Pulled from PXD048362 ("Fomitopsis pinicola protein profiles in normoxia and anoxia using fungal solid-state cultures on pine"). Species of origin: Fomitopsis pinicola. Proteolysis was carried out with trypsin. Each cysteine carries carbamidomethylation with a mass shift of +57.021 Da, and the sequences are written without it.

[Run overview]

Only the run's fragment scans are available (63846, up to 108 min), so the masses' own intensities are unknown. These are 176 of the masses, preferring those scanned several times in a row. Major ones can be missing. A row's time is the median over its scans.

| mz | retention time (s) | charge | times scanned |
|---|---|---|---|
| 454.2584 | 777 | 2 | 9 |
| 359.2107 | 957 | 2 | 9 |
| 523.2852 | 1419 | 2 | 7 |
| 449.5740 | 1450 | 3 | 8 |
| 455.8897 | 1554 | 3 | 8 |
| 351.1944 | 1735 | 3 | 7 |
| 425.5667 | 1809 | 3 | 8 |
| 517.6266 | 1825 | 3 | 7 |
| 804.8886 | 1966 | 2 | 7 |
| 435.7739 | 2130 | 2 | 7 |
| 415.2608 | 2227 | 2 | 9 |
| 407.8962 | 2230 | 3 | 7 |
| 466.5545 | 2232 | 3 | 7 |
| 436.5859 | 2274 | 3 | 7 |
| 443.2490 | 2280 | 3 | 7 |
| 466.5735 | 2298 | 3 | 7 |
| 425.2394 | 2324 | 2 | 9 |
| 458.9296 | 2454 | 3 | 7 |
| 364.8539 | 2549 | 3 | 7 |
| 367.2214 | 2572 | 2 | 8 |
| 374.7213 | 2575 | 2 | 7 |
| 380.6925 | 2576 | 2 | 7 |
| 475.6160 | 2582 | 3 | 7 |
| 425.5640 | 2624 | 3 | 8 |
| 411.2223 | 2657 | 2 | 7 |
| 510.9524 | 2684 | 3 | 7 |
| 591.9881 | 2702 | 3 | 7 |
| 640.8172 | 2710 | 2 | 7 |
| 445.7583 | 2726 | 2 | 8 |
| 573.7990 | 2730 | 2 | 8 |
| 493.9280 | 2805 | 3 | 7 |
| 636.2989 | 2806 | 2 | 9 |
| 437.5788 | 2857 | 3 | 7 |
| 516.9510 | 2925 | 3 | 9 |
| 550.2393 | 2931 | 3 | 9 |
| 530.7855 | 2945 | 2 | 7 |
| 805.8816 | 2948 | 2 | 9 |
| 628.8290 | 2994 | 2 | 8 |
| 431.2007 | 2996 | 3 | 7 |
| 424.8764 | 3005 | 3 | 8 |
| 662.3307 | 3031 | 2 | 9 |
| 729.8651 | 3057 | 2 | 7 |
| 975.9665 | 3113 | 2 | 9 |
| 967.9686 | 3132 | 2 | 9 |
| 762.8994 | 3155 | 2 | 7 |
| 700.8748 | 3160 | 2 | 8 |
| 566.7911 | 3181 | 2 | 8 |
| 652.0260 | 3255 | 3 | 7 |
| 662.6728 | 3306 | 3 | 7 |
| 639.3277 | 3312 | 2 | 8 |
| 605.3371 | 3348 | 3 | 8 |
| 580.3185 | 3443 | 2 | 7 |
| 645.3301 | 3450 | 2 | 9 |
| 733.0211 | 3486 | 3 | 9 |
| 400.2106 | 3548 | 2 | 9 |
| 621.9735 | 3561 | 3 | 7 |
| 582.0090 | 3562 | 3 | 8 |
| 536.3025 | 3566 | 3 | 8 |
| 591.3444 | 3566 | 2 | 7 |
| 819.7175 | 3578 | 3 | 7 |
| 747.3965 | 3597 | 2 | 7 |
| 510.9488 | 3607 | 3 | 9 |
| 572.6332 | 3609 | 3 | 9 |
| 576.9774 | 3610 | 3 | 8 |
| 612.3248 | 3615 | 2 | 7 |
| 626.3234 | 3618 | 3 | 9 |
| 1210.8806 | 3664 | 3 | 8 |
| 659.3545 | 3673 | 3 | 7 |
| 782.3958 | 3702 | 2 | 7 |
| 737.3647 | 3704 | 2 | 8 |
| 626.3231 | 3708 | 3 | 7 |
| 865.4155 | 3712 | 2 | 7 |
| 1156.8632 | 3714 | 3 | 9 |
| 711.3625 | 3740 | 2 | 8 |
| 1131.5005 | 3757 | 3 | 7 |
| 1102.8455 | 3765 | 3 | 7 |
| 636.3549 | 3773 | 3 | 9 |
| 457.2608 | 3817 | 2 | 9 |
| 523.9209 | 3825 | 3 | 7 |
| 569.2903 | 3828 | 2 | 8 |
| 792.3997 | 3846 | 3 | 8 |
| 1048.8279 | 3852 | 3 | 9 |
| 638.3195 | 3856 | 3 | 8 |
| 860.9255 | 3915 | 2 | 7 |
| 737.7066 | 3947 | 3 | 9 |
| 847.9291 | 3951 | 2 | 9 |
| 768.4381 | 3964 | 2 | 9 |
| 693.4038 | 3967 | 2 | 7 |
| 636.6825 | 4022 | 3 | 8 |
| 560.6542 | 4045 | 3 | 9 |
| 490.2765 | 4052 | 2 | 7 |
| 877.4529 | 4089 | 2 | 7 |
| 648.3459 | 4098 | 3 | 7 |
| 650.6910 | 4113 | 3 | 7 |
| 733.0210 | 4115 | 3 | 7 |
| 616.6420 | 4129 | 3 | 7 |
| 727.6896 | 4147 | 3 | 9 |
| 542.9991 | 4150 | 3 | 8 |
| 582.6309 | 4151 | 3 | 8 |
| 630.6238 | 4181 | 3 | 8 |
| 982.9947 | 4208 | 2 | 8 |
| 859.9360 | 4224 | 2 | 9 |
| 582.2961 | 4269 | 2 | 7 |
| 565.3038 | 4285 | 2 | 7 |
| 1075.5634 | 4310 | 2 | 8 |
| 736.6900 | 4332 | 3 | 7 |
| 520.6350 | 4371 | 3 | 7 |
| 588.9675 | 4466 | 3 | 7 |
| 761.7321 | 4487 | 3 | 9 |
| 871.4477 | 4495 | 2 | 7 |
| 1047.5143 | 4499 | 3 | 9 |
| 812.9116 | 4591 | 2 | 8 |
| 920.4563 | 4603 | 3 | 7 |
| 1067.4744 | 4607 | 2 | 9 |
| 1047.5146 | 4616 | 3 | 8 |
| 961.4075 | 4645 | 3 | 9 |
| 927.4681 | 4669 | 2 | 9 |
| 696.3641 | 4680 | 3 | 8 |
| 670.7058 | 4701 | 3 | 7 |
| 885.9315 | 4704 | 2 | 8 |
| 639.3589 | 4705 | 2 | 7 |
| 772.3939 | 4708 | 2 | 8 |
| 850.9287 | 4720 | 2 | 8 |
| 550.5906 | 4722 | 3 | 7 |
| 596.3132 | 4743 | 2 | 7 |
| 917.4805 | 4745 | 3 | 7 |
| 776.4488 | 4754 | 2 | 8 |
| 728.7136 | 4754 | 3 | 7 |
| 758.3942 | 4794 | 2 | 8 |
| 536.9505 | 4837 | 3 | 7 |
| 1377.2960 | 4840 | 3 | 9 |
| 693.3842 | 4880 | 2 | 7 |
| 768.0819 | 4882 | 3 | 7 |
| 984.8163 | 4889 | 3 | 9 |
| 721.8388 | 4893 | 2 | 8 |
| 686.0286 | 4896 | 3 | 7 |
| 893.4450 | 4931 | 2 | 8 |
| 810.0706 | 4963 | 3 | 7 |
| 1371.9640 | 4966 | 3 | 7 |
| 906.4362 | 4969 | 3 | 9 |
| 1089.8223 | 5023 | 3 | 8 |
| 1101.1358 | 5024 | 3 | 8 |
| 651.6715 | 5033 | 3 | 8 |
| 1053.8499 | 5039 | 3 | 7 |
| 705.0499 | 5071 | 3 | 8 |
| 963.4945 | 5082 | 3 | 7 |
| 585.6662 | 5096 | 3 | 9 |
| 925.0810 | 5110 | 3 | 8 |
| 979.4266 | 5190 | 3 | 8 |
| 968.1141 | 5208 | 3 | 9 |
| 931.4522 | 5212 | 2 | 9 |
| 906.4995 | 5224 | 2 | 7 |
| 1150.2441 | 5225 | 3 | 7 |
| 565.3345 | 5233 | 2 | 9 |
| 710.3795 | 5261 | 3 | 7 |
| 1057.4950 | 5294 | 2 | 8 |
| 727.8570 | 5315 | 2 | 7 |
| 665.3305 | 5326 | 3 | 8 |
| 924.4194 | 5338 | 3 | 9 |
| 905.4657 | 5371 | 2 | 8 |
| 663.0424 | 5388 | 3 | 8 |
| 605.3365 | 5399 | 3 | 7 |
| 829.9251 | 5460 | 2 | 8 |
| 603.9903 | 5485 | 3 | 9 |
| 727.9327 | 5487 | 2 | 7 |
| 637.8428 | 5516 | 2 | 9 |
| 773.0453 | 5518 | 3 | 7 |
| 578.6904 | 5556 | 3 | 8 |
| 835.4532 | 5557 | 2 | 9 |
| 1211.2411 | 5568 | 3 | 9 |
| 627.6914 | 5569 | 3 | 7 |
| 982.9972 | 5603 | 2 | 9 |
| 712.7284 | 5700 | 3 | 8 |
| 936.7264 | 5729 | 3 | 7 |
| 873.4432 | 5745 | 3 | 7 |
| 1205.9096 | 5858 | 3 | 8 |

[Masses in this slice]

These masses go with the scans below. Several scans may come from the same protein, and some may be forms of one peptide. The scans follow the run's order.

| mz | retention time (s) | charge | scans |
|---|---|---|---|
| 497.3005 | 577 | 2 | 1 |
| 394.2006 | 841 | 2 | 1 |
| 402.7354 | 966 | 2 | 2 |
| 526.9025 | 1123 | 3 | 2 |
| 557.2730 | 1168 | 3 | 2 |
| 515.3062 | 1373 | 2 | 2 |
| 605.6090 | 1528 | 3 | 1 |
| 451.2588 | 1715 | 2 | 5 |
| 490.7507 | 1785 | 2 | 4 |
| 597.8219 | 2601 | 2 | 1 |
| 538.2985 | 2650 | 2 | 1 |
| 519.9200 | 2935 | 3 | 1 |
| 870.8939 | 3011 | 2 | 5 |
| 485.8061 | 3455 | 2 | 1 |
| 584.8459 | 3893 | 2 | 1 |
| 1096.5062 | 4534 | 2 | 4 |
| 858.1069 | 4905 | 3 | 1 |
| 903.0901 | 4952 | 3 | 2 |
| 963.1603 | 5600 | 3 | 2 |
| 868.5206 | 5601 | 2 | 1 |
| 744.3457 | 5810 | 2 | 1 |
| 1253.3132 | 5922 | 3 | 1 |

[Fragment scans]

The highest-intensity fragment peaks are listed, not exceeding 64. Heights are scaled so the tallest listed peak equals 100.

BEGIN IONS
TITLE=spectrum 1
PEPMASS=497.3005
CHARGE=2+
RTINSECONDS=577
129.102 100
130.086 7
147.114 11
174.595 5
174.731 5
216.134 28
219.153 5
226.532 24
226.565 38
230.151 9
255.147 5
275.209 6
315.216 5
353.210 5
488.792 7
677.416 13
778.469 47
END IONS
Candidates:
* SKTTTVTKK (confidence 99%)
Source protein: Glutamine synthetase (FOMPIDRAFT_1022323, S8G067, Fomitopsis schrenkii)
Marked peaks:
129.10	y_1-18
130.09	y_1-17
147.11	y_1
216.13	b_2
275.21	y_2
488.79	p-17^2+
677.42	y_6
778.47	y_7

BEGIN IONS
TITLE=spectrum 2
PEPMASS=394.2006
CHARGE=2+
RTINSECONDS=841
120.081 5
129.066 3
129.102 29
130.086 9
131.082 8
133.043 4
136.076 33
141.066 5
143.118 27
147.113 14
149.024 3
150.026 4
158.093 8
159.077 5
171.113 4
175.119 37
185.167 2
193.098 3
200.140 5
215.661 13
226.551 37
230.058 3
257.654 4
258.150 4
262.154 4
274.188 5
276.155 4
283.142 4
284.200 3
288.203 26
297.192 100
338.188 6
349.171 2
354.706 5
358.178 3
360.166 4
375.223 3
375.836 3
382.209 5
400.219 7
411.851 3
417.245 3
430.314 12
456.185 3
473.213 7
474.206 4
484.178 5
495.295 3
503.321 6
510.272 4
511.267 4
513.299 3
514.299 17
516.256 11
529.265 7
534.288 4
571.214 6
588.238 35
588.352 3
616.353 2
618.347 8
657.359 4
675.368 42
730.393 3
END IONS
Candidates:
* ASDPELR (confidence 75%)
Source protein: Protein DOM34 homolog (FOMPIDRAFT_1115471, S8G023, Fomitopsis schrenkii), if the peptide is right
Marked peaks:
131.08	a_2
141.07	b_2-18
158.09	y_1-17
159.08	b_2
175.12	y_1
257.65	y_4^2+
288.20	y_2
400.22	y_3-17
417.25	y_3
514.30	y_4

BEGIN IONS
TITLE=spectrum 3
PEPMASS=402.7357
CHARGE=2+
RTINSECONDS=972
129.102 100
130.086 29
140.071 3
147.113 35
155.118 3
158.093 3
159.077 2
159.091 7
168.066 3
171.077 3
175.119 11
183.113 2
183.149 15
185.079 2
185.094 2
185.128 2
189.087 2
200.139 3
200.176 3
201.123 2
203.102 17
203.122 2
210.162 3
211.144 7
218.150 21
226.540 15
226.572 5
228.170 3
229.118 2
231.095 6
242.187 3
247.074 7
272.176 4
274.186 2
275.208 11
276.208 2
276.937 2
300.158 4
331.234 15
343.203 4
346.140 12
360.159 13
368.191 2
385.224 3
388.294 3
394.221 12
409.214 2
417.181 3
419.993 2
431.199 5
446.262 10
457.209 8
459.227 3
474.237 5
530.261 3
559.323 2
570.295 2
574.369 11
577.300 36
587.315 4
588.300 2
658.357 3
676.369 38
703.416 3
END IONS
Candidates:
* KVMDLAK (confidence 99%)
Source protein: Glutamine synthetase (FOMPIDRAFT_1022323, S8G067, Fomitopsis schrenkii)
Marked peaks:
129.10	y_1-18
130.09	y_1-17
147.11	y_1
185.13	int. LA
200.14	y_2-18
200.18	a_2
201.12	y_2-17
210.16	b_2-18
211.14	b_2-17
218.15	y_2
228.17	b_2
229.12	int. DL
247.07	int. MD
331.23	y_3
346.14	int. VMD
360.16	int. MDL
394.22	p-17^2+
431.20	int. MDLA
446.26	y_4
457.21	b_4-17
459.23	int. VMDL
474.24	b_4
570.30	b_5-17
577.30	y_5
658.36	b_6
676.37	y_6

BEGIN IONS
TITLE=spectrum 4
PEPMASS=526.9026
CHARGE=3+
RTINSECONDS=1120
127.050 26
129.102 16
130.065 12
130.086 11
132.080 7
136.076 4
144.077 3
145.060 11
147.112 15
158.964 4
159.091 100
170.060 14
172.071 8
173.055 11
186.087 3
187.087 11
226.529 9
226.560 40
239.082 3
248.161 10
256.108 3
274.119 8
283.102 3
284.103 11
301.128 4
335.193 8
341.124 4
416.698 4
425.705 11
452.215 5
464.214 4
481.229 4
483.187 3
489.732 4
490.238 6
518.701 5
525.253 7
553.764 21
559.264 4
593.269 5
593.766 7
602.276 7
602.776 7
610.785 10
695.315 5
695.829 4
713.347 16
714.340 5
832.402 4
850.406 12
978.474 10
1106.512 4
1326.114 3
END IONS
Candidates:
* GDWNGAGAHTNYSTK (confidence 99%)
Source protein: Glutamine synthetase (FOMPIDRAFT_1022323, S8G067, Fomitopsis schrenkii)
Marked peaks:
129.10	y_1-18
130.09	y_1-17
136.08	immonium Y
144.08	int. NG-28
145.06	a_2
147.11	y_1
159.09	immonium W
172.07	int. NG
173.06	b_2
186.09	int. GAG
248.16	y_2
301.13	int. WN
335.19	y_3
341.12	b_3-18
416.70	y_7-18^2+
425.71	y_7^2+
452.22	y_8-18^2+
481.23	y_4-17
489.73	y_9^2+
525.25	y_10^2+
553.76	y_11^2+
602.28	y_12-17^2+
602.78	y_12-17^2+ isotope
610.79	y_12^2+
695.32	y_13-17^2+
713.35	y_6
832.40	y_7-18
850.41	y_7
978.47	y_9
1106.51	y_11

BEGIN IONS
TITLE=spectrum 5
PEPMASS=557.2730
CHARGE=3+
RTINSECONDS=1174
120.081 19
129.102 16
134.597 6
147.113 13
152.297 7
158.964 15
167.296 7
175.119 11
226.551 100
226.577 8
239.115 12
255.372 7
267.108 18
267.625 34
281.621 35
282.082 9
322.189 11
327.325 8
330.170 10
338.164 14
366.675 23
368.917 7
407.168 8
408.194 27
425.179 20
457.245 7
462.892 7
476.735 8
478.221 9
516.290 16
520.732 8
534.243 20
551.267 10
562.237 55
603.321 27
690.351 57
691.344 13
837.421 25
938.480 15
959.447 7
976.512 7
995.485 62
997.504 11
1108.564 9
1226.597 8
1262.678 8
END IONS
Candidates:
* HETGHIGTFSSGVANR (confidence 99%)
Source protein: Glutamine synthetase (FOMPIDRAFT_1022323, S8G067, Fomitopsis schrenkii)
Marked peaks:
120.08	immonium F
175.12	y_1
239.12	a_2
267.11	b_2
281.62	b_5^2+
338.16	b_6^2+
366.68	b_7^2+
407.17	b_4-18
408.19	b_8-18^2+
425.18	b_4
516.29	y_5
534.24	b_10^2+
551.27	p-18^3+
562.24	b_5
603.32	y_6
690.35	y_7
837.42	y_8
995.49	y_10
1108.56	y_11

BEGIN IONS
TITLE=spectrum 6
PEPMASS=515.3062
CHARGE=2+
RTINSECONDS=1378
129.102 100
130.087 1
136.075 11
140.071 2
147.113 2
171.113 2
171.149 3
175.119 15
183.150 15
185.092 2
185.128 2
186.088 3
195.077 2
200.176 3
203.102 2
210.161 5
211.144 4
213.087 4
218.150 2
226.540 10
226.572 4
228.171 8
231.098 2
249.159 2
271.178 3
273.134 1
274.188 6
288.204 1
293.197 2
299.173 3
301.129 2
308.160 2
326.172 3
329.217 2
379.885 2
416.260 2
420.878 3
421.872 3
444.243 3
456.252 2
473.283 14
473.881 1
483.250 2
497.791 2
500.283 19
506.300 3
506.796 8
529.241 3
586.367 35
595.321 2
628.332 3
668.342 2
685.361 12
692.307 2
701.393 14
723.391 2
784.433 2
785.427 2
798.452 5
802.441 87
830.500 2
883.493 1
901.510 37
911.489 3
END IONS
Candidates:
* KVTDIGQLR (confidence 99%)
Source protein: Glutamine synthetase (FOMPIDRAFT_1022323, S8G067, Fomitopsis schrenkii)
Marked peaks:
171.11	int. IG
175.12	y_1
186.09	int. GQ
200.18	a_2
210.16	b_2-18
211.14	b_2-17
228.17	b_2
271.18	y_2-17
288.20	y_2
299.17	int. IGQ
329.22	b_3
416.26	y_3
444.24	b_4
456.25	y_4-17
473.28	y_4
506.30	p-18^2+
506.80	p-17^2+
586.37	y_5
701.39	y_6
784.43	y_7-18
802.44	y_7
883.49	y_8-18
901.51	y_8

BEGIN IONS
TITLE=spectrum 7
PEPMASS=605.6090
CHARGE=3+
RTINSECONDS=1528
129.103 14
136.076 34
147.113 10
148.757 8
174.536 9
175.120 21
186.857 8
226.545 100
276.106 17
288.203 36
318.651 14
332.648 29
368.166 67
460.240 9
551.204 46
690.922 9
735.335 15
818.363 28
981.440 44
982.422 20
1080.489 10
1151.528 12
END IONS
Candidates:
* HM(+15.99)EHIAVYGEDNDLR (confidence 99%)
Source protein: Glutamine synthetase (FOMPIDRAFT_1022323, S8G067, Fomitopsis schrenkii)
Marked peaks:
136.08	immonium Y
175.12	y_1
276.11	b_4^2+
288.20	y_2
332.65	b_5^2+
368.17	b_6^2+
551.20	b_4
735.34	b_6
818.36	y_7
981.44	y_8
1080.49	y_9
1151.53	y_10

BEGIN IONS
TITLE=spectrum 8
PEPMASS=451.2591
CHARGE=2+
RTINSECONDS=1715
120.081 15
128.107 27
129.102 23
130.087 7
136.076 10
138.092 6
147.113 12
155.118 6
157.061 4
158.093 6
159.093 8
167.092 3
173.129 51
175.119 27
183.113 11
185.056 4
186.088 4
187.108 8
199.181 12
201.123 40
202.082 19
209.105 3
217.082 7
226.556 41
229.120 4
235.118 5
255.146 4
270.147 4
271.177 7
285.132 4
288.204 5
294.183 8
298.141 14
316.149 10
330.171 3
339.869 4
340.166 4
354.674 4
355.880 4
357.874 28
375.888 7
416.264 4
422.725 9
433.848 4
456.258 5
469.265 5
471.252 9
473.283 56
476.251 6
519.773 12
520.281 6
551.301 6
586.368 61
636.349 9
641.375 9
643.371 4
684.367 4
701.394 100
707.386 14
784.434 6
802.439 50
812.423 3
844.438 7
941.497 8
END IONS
Compared with scan 6, this peptide measures about 128.09 Da lighter. Recurring here: scan 6's y_1, y_2, y_3, y_4, y_5, y_6 and y_7. Shifted by that mass: that scan's b_3 to 201.12 (b_2 here), b_4 to 316.15 (b_3 here).
Candidates:
* VTDIGQLR (confidence 98%)
Source protein: Glutamine synthetase (FOMPIDRAFT_1022323, S8G067, Fomitopsis schrenkii)
Marked peaks:
158.09	y_1-17
173.13	a_2
175.12	y_1
183.11	b_2-18
186.09	int. GQ
201.12	b_2
217.08	int. TD
229.12	int. DI
271.18	y_2-17
288.20	y_2
298.14	b_3-18
316.15	b_3
416.26	y_3
456.26	y_4-17
473.28	y_4
586.37	y_5
684.37	y_6-17
701.39	y_6
784.43	y_7-18
802.44	y_7
Probable co-eluting peptide: SNIPPHAFGASVR (3+), giving b_2 202.08, y_6 636.35, y_7 707.39, y_8 844.44, y_9 941.50

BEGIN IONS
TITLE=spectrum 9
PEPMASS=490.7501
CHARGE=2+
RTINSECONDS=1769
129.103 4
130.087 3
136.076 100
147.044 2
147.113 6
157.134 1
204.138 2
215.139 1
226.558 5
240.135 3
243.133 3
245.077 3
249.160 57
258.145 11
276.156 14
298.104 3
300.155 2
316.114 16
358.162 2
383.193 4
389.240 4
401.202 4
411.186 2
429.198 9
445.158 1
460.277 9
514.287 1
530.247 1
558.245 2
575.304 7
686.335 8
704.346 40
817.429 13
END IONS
Candidates:
* YIEDAIEK (confidence 99%)
Source protein: Glutamine synthetase (FOMPIDRAFT_1022323, S8G067, Fomitopsis schrenkii)
Marked peaks:
129.10	y_1-18
130.09	y_1-17
136.08	immonium Y
147.11	y_1
215.14	int. IE-28
243.13	int. IE
245.08	int. ED
249.16	a_2
258.15	y_2-18
276.16	y_2
298.10	int. EDA-18
300.16	int. DAI
316.11	int. EDA
358.16	int. IED
389.24	y_3
429.20	int. IEDA
460.28	y_4
575.30	y_5
686.34	y_6-18
704.35	y_6
817.43	y_7

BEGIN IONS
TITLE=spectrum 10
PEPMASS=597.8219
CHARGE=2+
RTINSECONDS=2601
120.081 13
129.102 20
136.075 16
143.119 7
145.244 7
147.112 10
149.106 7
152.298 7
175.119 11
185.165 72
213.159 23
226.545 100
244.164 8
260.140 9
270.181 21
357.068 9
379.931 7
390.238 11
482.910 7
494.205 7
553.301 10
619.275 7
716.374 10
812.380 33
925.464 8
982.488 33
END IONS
Candidates:
* LVGLSGDYAATK (confidence 99%)
Source protein: Thioredoxin domain-containing protein (FOMPIDRAFT_1133249, S8DNN9, Fomitopsis schrenkii)
Marked peaks:
129.10	y_1-18
136.08	immonium Y
147.11	y_1
185.17	a_2
213.16	b_2
270.18	b_3
390.24	y_4
553.30	y_5
812.38	y_8
925.46	y_9
982.49	y_10

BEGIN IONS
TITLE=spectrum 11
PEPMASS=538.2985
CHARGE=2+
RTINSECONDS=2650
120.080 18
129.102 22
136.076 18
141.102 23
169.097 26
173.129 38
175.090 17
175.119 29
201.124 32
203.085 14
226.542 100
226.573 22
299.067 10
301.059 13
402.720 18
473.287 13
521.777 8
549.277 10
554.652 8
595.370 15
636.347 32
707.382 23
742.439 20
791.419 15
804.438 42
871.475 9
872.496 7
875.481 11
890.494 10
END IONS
Candidates:
* SLAPAYGALGR (confidence 99%)
Source protein: AB hydrolase-1 domain-containing protein (FOMPIDRAFT_1036614, S8E782, Fomitopsis schrenkii)
Marked peaks:
136.08	immonium Y
141.10	int. AP-28
169.10	int. AP
173.13	a_2
175.12	y_1
201.12	b_2
402.72	y_8^2+
473.29	y_5
636.35	y_6
707.38	y_7
804.44	y_8
875.48	y_9

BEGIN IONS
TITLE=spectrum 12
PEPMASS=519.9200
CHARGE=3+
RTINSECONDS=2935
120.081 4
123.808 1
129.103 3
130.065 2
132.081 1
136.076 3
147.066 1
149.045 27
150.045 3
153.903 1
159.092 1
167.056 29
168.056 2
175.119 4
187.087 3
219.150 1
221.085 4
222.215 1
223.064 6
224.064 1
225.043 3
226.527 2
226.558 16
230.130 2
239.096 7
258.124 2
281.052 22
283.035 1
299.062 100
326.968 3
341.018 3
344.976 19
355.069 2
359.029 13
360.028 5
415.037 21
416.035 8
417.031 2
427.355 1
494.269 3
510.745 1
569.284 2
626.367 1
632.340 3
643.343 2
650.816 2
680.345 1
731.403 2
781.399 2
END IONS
Candidates:
* AWYGPDHVSLAADR (confidence 90%)
Source protein: Protein DOM34 homolog (FOMPIDRAFT_1115471, S8G023, Fomitopsis schrenkii)
Marked peaks:
136.08	immonium Y
159.09	immonium W
175.12	y_1
230.13	a_2
258.12	b_2
569.28	y_11^2+
632.34	y_6
650.82	y_12^2+
731.40	y_7

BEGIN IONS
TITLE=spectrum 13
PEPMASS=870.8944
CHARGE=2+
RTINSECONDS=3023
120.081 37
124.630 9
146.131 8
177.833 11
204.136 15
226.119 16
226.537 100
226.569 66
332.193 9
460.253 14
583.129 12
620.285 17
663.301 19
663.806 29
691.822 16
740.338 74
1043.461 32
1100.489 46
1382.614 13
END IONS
Candidates:
* GGFPGPQGPYYCGAGAGK (confidence 99%)
Source protein: Glutamine synthetase (FOMPIDRAFT_1022323, S8G067, Fomitopsis schrenkii)
Marked peaks:
120.08	immonium F
204.14	y_2
226.12	int. PQ
332.19	y_4
460.25	y_6
620.29	y_7
663.30	y_13^2+
663.81	y_13^2+ isotope
691.82	y_14^2+
740.34	y_15^2+
1043.46	y_10
1100.49	y_11
1382.61	y_14

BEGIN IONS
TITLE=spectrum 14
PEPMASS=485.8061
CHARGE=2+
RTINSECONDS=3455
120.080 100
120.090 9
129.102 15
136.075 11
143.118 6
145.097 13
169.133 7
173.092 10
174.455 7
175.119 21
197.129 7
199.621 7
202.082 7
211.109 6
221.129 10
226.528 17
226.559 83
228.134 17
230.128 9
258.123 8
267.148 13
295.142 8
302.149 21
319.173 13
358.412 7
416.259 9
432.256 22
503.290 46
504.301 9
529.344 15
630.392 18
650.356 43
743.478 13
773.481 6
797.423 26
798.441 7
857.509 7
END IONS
Candidates:
* LNLTLAVAR (confidence 99%)
Source protein: Protein DOM34 homolog (FOMPIDRAFT_1115471, S8G023, Fomitopsis schrenkii)
Marked peaks:
175.12	y_1
211.11	b_2-17
228.13	b_2
416.26	y_4
529.34	y_5
630.39	y_6
743.48	y_7
Probable co-eluting peptide: ATFFAIGSR (2+), giving b_2 173.09, y_3 319.17, y_4 432.26, y_5 503.29, y_6 650.36, y_7 797.42

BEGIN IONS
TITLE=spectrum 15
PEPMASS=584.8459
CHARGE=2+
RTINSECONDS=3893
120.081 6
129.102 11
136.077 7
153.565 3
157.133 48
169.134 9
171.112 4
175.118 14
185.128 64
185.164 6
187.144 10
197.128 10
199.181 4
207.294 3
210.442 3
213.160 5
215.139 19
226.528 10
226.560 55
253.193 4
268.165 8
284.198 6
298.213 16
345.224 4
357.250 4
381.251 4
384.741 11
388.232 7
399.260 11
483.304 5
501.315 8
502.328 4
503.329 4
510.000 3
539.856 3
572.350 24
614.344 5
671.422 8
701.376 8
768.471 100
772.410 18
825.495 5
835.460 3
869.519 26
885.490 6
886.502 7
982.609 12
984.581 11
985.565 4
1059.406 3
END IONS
Candidates:
* AIVIASPGWVR (confidence 99%)
Source protein: Protein DOM34 homolog (FOMPIDRAFT_1115471, S8G023, Fomitopsis schrenkii)
Marked peaks:
157.13	a_2
175.12	y_1
185.13	b_2
284.20	b_3
614.34	y_5
701.38	y_6
772.41	y_7
885.49	y_8
984.58	y_9
Probable co-eluting peptide: ALLTPVAIAAAR (2+), giving b_3 298.21, y_4 388.23, b_4 399.26, y_5 501.32, y_6 572.35, y_7 671.42, y_8 768.47, y_9 869.52, y_10 982.61

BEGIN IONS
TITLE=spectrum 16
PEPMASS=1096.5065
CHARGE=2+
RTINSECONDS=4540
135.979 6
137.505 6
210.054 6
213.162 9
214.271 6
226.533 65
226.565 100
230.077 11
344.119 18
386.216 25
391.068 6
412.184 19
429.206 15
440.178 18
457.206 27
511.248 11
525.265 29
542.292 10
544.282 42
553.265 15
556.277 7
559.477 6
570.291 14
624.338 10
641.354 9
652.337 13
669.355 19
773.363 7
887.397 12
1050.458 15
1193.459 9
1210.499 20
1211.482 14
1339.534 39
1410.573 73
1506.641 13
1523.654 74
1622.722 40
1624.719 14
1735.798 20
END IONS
Candidates:
* GGDNILVLAECYNNDGTPNR (confidence 99%)
Source protein: Glutamine synthetase (FOMPIDRAFT_1022323, S8G067, Fomitopsis schrenkii)
Marked peaks:
213.16	int. LV
230.08	b_3
344.12	b_4
386.22	y_3
429.21	a_5
440.18	b_5-17
457.21	b_5
542.29	a_6
544.28	y_5
553.27	b_6-17
570.29	b_6
652.34	b_7-17
669.36	b_7
773.36	y_7
887.40	y_8
1050.46	y_9
1193.46	y_10-17
1210.50	y_10
1339.53	y_11
1410.57	y_12
1506.64	y_13-17
1523.65	y_13
1622.72	y_14
1735.80	y_15

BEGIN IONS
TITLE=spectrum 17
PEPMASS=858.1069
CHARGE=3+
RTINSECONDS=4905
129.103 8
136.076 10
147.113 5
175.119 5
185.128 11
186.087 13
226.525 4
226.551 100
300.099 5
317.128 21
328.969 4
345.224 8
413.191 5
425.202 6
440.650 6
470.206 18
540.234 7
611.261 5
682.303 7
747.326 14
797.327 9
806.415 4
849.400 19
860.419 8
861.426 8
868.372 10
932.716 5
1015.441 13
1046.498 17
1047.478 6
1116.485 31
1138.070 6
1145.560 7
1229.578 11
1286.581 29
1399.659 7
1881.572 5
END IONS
Candidates:
* LALPQGDKIQAEYVWIDGDDGLR (confidence 90%)
Source protein: Glutamine synthetase (FOMPIDRAFT_1022323, S8G067, Fomitopsis schrenkii)
Marked peaks:
136.08	immonium Y
175.12	y_1
185.13	b_2
345.22	y_3
747.33	y_7
860.42	y_8
861.43	y_8 isotope
1046.50	y_9
1145.56	y_10

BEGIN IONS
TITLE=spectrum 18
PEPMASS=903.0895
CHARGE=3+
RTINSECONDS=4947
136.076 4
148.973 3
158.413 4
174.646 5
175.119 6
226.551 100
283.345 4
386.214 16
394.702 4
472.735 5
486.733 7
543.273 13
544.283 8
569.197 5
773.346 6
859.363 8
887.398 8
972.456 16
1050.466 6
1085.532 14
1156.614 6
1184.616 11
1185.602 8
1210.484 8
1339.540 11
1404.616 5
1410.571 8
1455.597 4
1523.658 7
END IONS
Relative to scan 16, this peptide measures about 515.25 Da heavier. Recurring here: scan 16's y_5, y_7, y_8, y_9, y_10, y_11, y_12 and y_13. Moved by the same mass: that scan's b_4 to 859.36 (b_8 here), b_5 to 972.46 (b_9 here), b_6 to 1085.53 (b_10 here), b_7 to 1184.62 (b_11 here).
Candidates:
* DPFRGGDNILVLAECYNNDGTPNR (confidence 99%)
Source protein: Glutamine synthetase (FOMPIDRAFT_1022323, S8G067, Fomitopsis schrenkii)
Marked peaks:
136.08	immonium Y
175.12	y_1
386.21	y_3
486.73	b_9^2+
543.27	b_10^2+
544.28	y_5
773.35	y_7
859.36	b_8
887.40	y_8
972.46	b_9
1050.47	y_9
1085.53	b_10
1156.61	a_11
1184.62	b_11
1210.48	y_10
1339.54	y_11
1410.57	y_12
1523.66	y_13

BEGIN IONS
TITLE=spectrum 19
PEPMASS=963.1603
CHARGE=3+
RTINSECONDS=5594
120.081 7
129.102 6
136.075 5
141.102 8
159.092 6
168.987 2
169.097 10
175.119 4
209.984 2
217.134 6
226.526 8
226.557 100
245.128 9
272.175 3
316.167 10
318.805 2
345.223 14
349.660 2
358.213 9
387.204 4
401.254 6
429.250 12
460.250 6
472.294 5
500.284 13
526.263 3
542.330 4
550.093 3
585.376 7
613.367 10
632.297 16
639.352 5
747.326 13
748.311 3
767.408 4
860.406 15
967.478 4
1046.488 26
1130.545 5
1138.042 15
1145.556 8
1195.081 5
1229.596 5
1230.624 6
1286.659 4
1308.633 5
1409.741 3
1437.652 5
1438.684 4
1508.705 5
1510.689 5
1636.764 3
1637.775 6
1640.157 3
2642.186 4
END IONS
Relative to scan 17, this peptide measures about 315.16 Da heavier. Shared peaks include scan 17's y_1, y_3, y_7, y_8, y_9 and y_10. Shifted by that mass: that scan's b_2 to 500.28 (b_5 here).
Candidates:
* APFLALPQGDKIQAEYVWIDGDDGLR (confidence 99%)
Source protein: Glutamine synthetase (FOMPIDRAFT_1022323, S8G067, Fomitopsis schrenkii)
Marked peaks:
120.08	immonium F
136.08	immonium Y
141.10	a_2
159.09	immonium W
169.10	b_2
175.12	y_1
217.13	int. PF-28
245.13	int. PF
316.17	b_3
345.22	y_3
358.21	int. PFL
401.25	a_4
429.25	b_4
460.25	y_4
472.29	a_5
500.28	b_5
526.26	int. PQGDK
542.33	int. PFLAL
585.38	a_6
613.37	b_6
632.30	y_6
747.33	y_7
860.41	y_8
1046.49	y_9
1138.04	y_20^2+
1145.56	y_10
1286.66	y_23^2+
1308.63	y_11
1437.65	y_12
1508.71	y_13
1636.76	y_14
1637.78	y_14 isotope

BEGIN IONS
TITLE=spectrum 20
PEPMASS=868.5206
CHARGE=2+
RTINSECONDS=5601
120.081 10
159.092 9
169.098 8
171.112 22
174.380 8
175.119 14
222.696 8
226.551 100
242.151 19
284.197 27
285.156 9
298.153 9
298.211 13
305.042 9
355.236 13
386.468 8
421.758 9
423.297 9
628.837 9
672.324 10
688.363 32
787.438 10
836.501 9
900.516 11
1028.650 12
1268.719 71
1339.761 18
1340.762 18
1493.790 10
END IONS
Candidates:
* VALIAPTGLLVPTDLSR (confidence 99%)
Source protein: AB hydrolase-1 domain-containing protein (FOMPIDRAFT_1036614, S8E782, Fomitopsis schrenkii)
Marked peaks:
171.11	b_2
175.12	y_1
284.20	b_3
298.21	int. ALI
423.30	int. LLVP
688.36	y_6
787.44	y_7
900.52	y_8
1268.72	y_12
1339.76	y_13
1340.76	y_13 isotope

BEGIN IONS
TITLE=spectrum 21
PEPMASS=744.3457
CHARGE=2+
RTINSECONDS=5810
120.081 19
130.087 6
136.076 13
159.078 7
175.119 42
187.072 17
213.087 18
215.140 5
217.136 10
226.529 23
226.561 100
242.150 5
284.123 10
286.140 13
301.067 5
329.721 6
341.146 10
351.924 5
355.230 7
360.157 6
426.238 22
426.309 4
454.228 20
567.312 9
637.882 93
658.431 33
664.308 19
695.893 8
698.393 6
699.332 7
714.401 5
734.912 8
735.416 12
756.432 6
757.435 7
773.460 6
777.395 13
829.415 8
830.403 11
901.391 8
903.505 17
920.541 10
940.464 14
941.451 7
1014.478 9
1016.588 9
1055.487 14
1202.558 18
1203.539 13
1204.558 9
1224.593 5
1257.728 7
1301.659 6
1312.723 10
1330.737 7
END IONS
Candidates:
* DAVFDYIMAEASR (confidence 99%)
Source protein: Protein DOM34 homolog (FOMPIDRAFT_1115471, S8G023, Fomitopsis schrenkii)
Marked peaks:
120.08	immonium F
136.08	immonium Y
159.08	a_2
175.12	y_1
187.07	b_2
286.14	b_3
664.31	y_6
777.40	y_7
940.46	y_8
1055.49	y_9
1202.56	y_10

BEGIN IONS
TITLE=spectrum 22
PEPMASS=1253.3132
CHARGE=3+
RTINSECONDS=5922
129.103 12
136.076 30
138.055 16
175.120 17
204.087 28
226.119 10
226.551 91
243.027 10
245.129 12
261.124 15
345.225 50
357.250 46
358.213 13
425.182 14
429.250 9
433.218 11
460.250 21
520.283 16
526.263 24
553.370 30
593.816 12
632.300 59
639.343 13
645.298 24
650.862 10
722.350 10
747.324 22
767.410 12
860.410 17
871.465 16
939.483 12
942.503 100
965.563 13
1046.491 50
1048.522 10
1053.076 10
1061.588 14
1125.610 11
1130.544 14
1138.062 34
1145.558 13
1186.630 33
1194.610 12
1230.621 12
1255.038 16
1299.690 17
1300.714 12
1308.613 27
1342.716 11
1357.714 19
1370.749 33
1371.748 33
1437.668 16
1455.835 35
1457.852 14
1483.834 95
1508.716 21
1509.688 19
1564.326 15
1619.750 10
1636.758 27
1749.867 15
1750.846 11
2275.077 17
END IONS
Compared with scan 19, this peptide measures about 870.46 Da heavier. Shared peaks include scan 19's y_8, y_9, y_10, y_11, y_12, y_13, y_14 and y_20^2+. Shifted by that mass: scan 19's b_3 to 1186.63 (b_10 here), b_4 to 1299.69 (b_11 here), b_5 to 1370.75 (b_12 here), b_6 to 1483.83 (b_13 here).
Candidates:
* (+42.01)-AYRPDLLAPFLALPQGDKIQAEYVWIDGDDGLR (confidence 99%)
Source protein: Glutamine synthetase (FOMPIDRAFT_1022323, S8G067, Fomitopsis schrenkii)
Marked peaks:
136.08	immonium Y
175.12	y_1
226.12	int. PQ
245.13	int. PF
345.23	y_3
358.21	int. PFL
429.25	int. LAPF
433.22	b_3
460.25	y_4
520.28	b_9^2+
526.26	int. PQGDK
593.82	b_10^2+
632.30	y_6
639.34	int. PQGDKI
645.30	b_5
747.32	y_7
860.41	y_8
871.47	b_7
939.48	y_16^2+
942.50	b_8
1046.49	y_9
1053.08	b_19-17^2+
1061.59	b_19^2+
1125.61	b_20^2+
1138.06	y_20^2+
1145.56	y_10
1186.63	b_10
1194.61	y_21^2+
1299.69	b_11
1308.61	y_11
1370.75	b_12
1371.75	b_12 isotope
1437.67	y_12
1455.84	a_13
1483.83	b_13
1508.72	y_13
1619.75	y_14-17
1636.76	y_14
1749.87	y_15
2275.08	y_20

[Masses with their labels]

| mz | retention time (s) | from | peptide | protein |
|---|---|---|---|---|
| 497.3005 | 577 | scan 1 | SKTTTVTKK | Glutamine synthetase (S8G067) |
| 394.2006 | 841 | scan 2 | ASDPELR (uncertain) | Protein DOM34 homolog (S8G023), if the peptide is right |
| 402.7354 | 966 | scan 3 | KVMDLAK | Glutamine synthetase (S8G067) |
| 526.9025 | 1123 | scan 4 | GDWNGAGAHTNYSTK | Glutamine synthetase (S8G067) |
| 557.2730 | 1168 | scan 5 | HETGHIGTFSSGVANR | Glutamine synthetase (S8G067) |
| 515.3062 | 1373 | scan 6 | KVTDIGQLR | Glutamine synthetase (S8G067) |
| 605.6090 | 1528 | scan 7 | HM(+15.99)EHIAVYGEDNDLR | Glutamine synthetase (S8G067) |
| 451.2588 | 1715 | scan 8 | VTDIGQLR | Glutamine synthetase (S8G067) |
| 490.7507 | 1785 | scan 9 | YIEDAIEK | Glutamine synthetase (S8G067) |
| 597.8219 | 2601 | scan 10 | LVGLSGDYAATK | Thioredoxin domain-containing protein (S8DNN9) |
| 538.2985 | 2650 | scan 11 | SLAPAYGALGR | AB hydrolase-1 domain-containing protein (S8E782) |
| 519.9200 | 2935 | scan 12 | AWYGPDHVSLAADR | Protein DOM34 homolog (S8G023) |
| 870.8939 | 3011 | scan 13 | GGFPGPQGPYYCGAGAGK | Glutamine synthetase (S8G067) |
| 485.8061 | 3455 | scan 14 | LNLTLAVAR | Protein DOM34 homolog (S8G023) |
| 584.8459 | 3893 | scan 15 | AIVIASPGWVR | Protein DOM34 homolog (S8G023) |
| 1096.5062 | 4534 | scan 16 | GGDNILVLAECYNNDGTPNR | Glutamine synthetase (S8G067) |
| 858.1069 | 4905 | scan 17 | LALPQGDKIQAEYVWIDGDDGLR | Glutamine synthetase (S8G067) |
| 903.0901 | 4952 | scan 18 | DPFRGGDNILVLAECYNNDGTPNR | Glutamine synthetase (S8G067) |
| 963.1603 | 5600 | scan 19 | APFLALPQGDKIQAEYVWIDGDDGLR | Glutamine synthetase (S8G067) |
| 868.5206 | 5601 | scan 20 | VALIAPTGLLVPTDLSR | AB hydrolase-1 domain-containing protein (S8E782) |
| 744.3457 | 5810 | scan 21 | DAVFDYIMAEASR | Protein DOM34 homolog (S8G023) |
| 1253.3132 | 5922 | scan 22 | (+42.01)-AYRPDLLAPFLALPQGDKIQAEYVWIDGDDGLR | Glutamine synthetase (S8G067) |

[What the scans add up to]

- Scans 1, 3, 4, 5, 6, 7, 8, 9, 13, 16, 17, 18, 19 and 22: 14 peptides of Glutamine synthetase (FOMPIDRAFT_1022323, S8G067, Fomitopsis schrenkii). These scans cover residues 2-51, 80-103, 112-118, 145-162, 238-252, 262-269, 274-288 and 293-308 of its 353 residues.
- Scans 11 and 20: 2 peptides of AB hydrolase-1 domain-containing protein (FOMPIDRAFT_1036614, S8E782, Fomitopsis schrenkii). These scans cover residues 178-194 and 259-269 of its 339 residues.
- Scans 12, 14, 15 and 21: 4 peptides of Protein DOM34 homolog (FOMPIDRAFT_1115471, S8G023, Fomitopsis schrenkii). These scans cover residues 63-71, 223-246 and 311-324 of its 420 residues. Scan 2 may belong here too.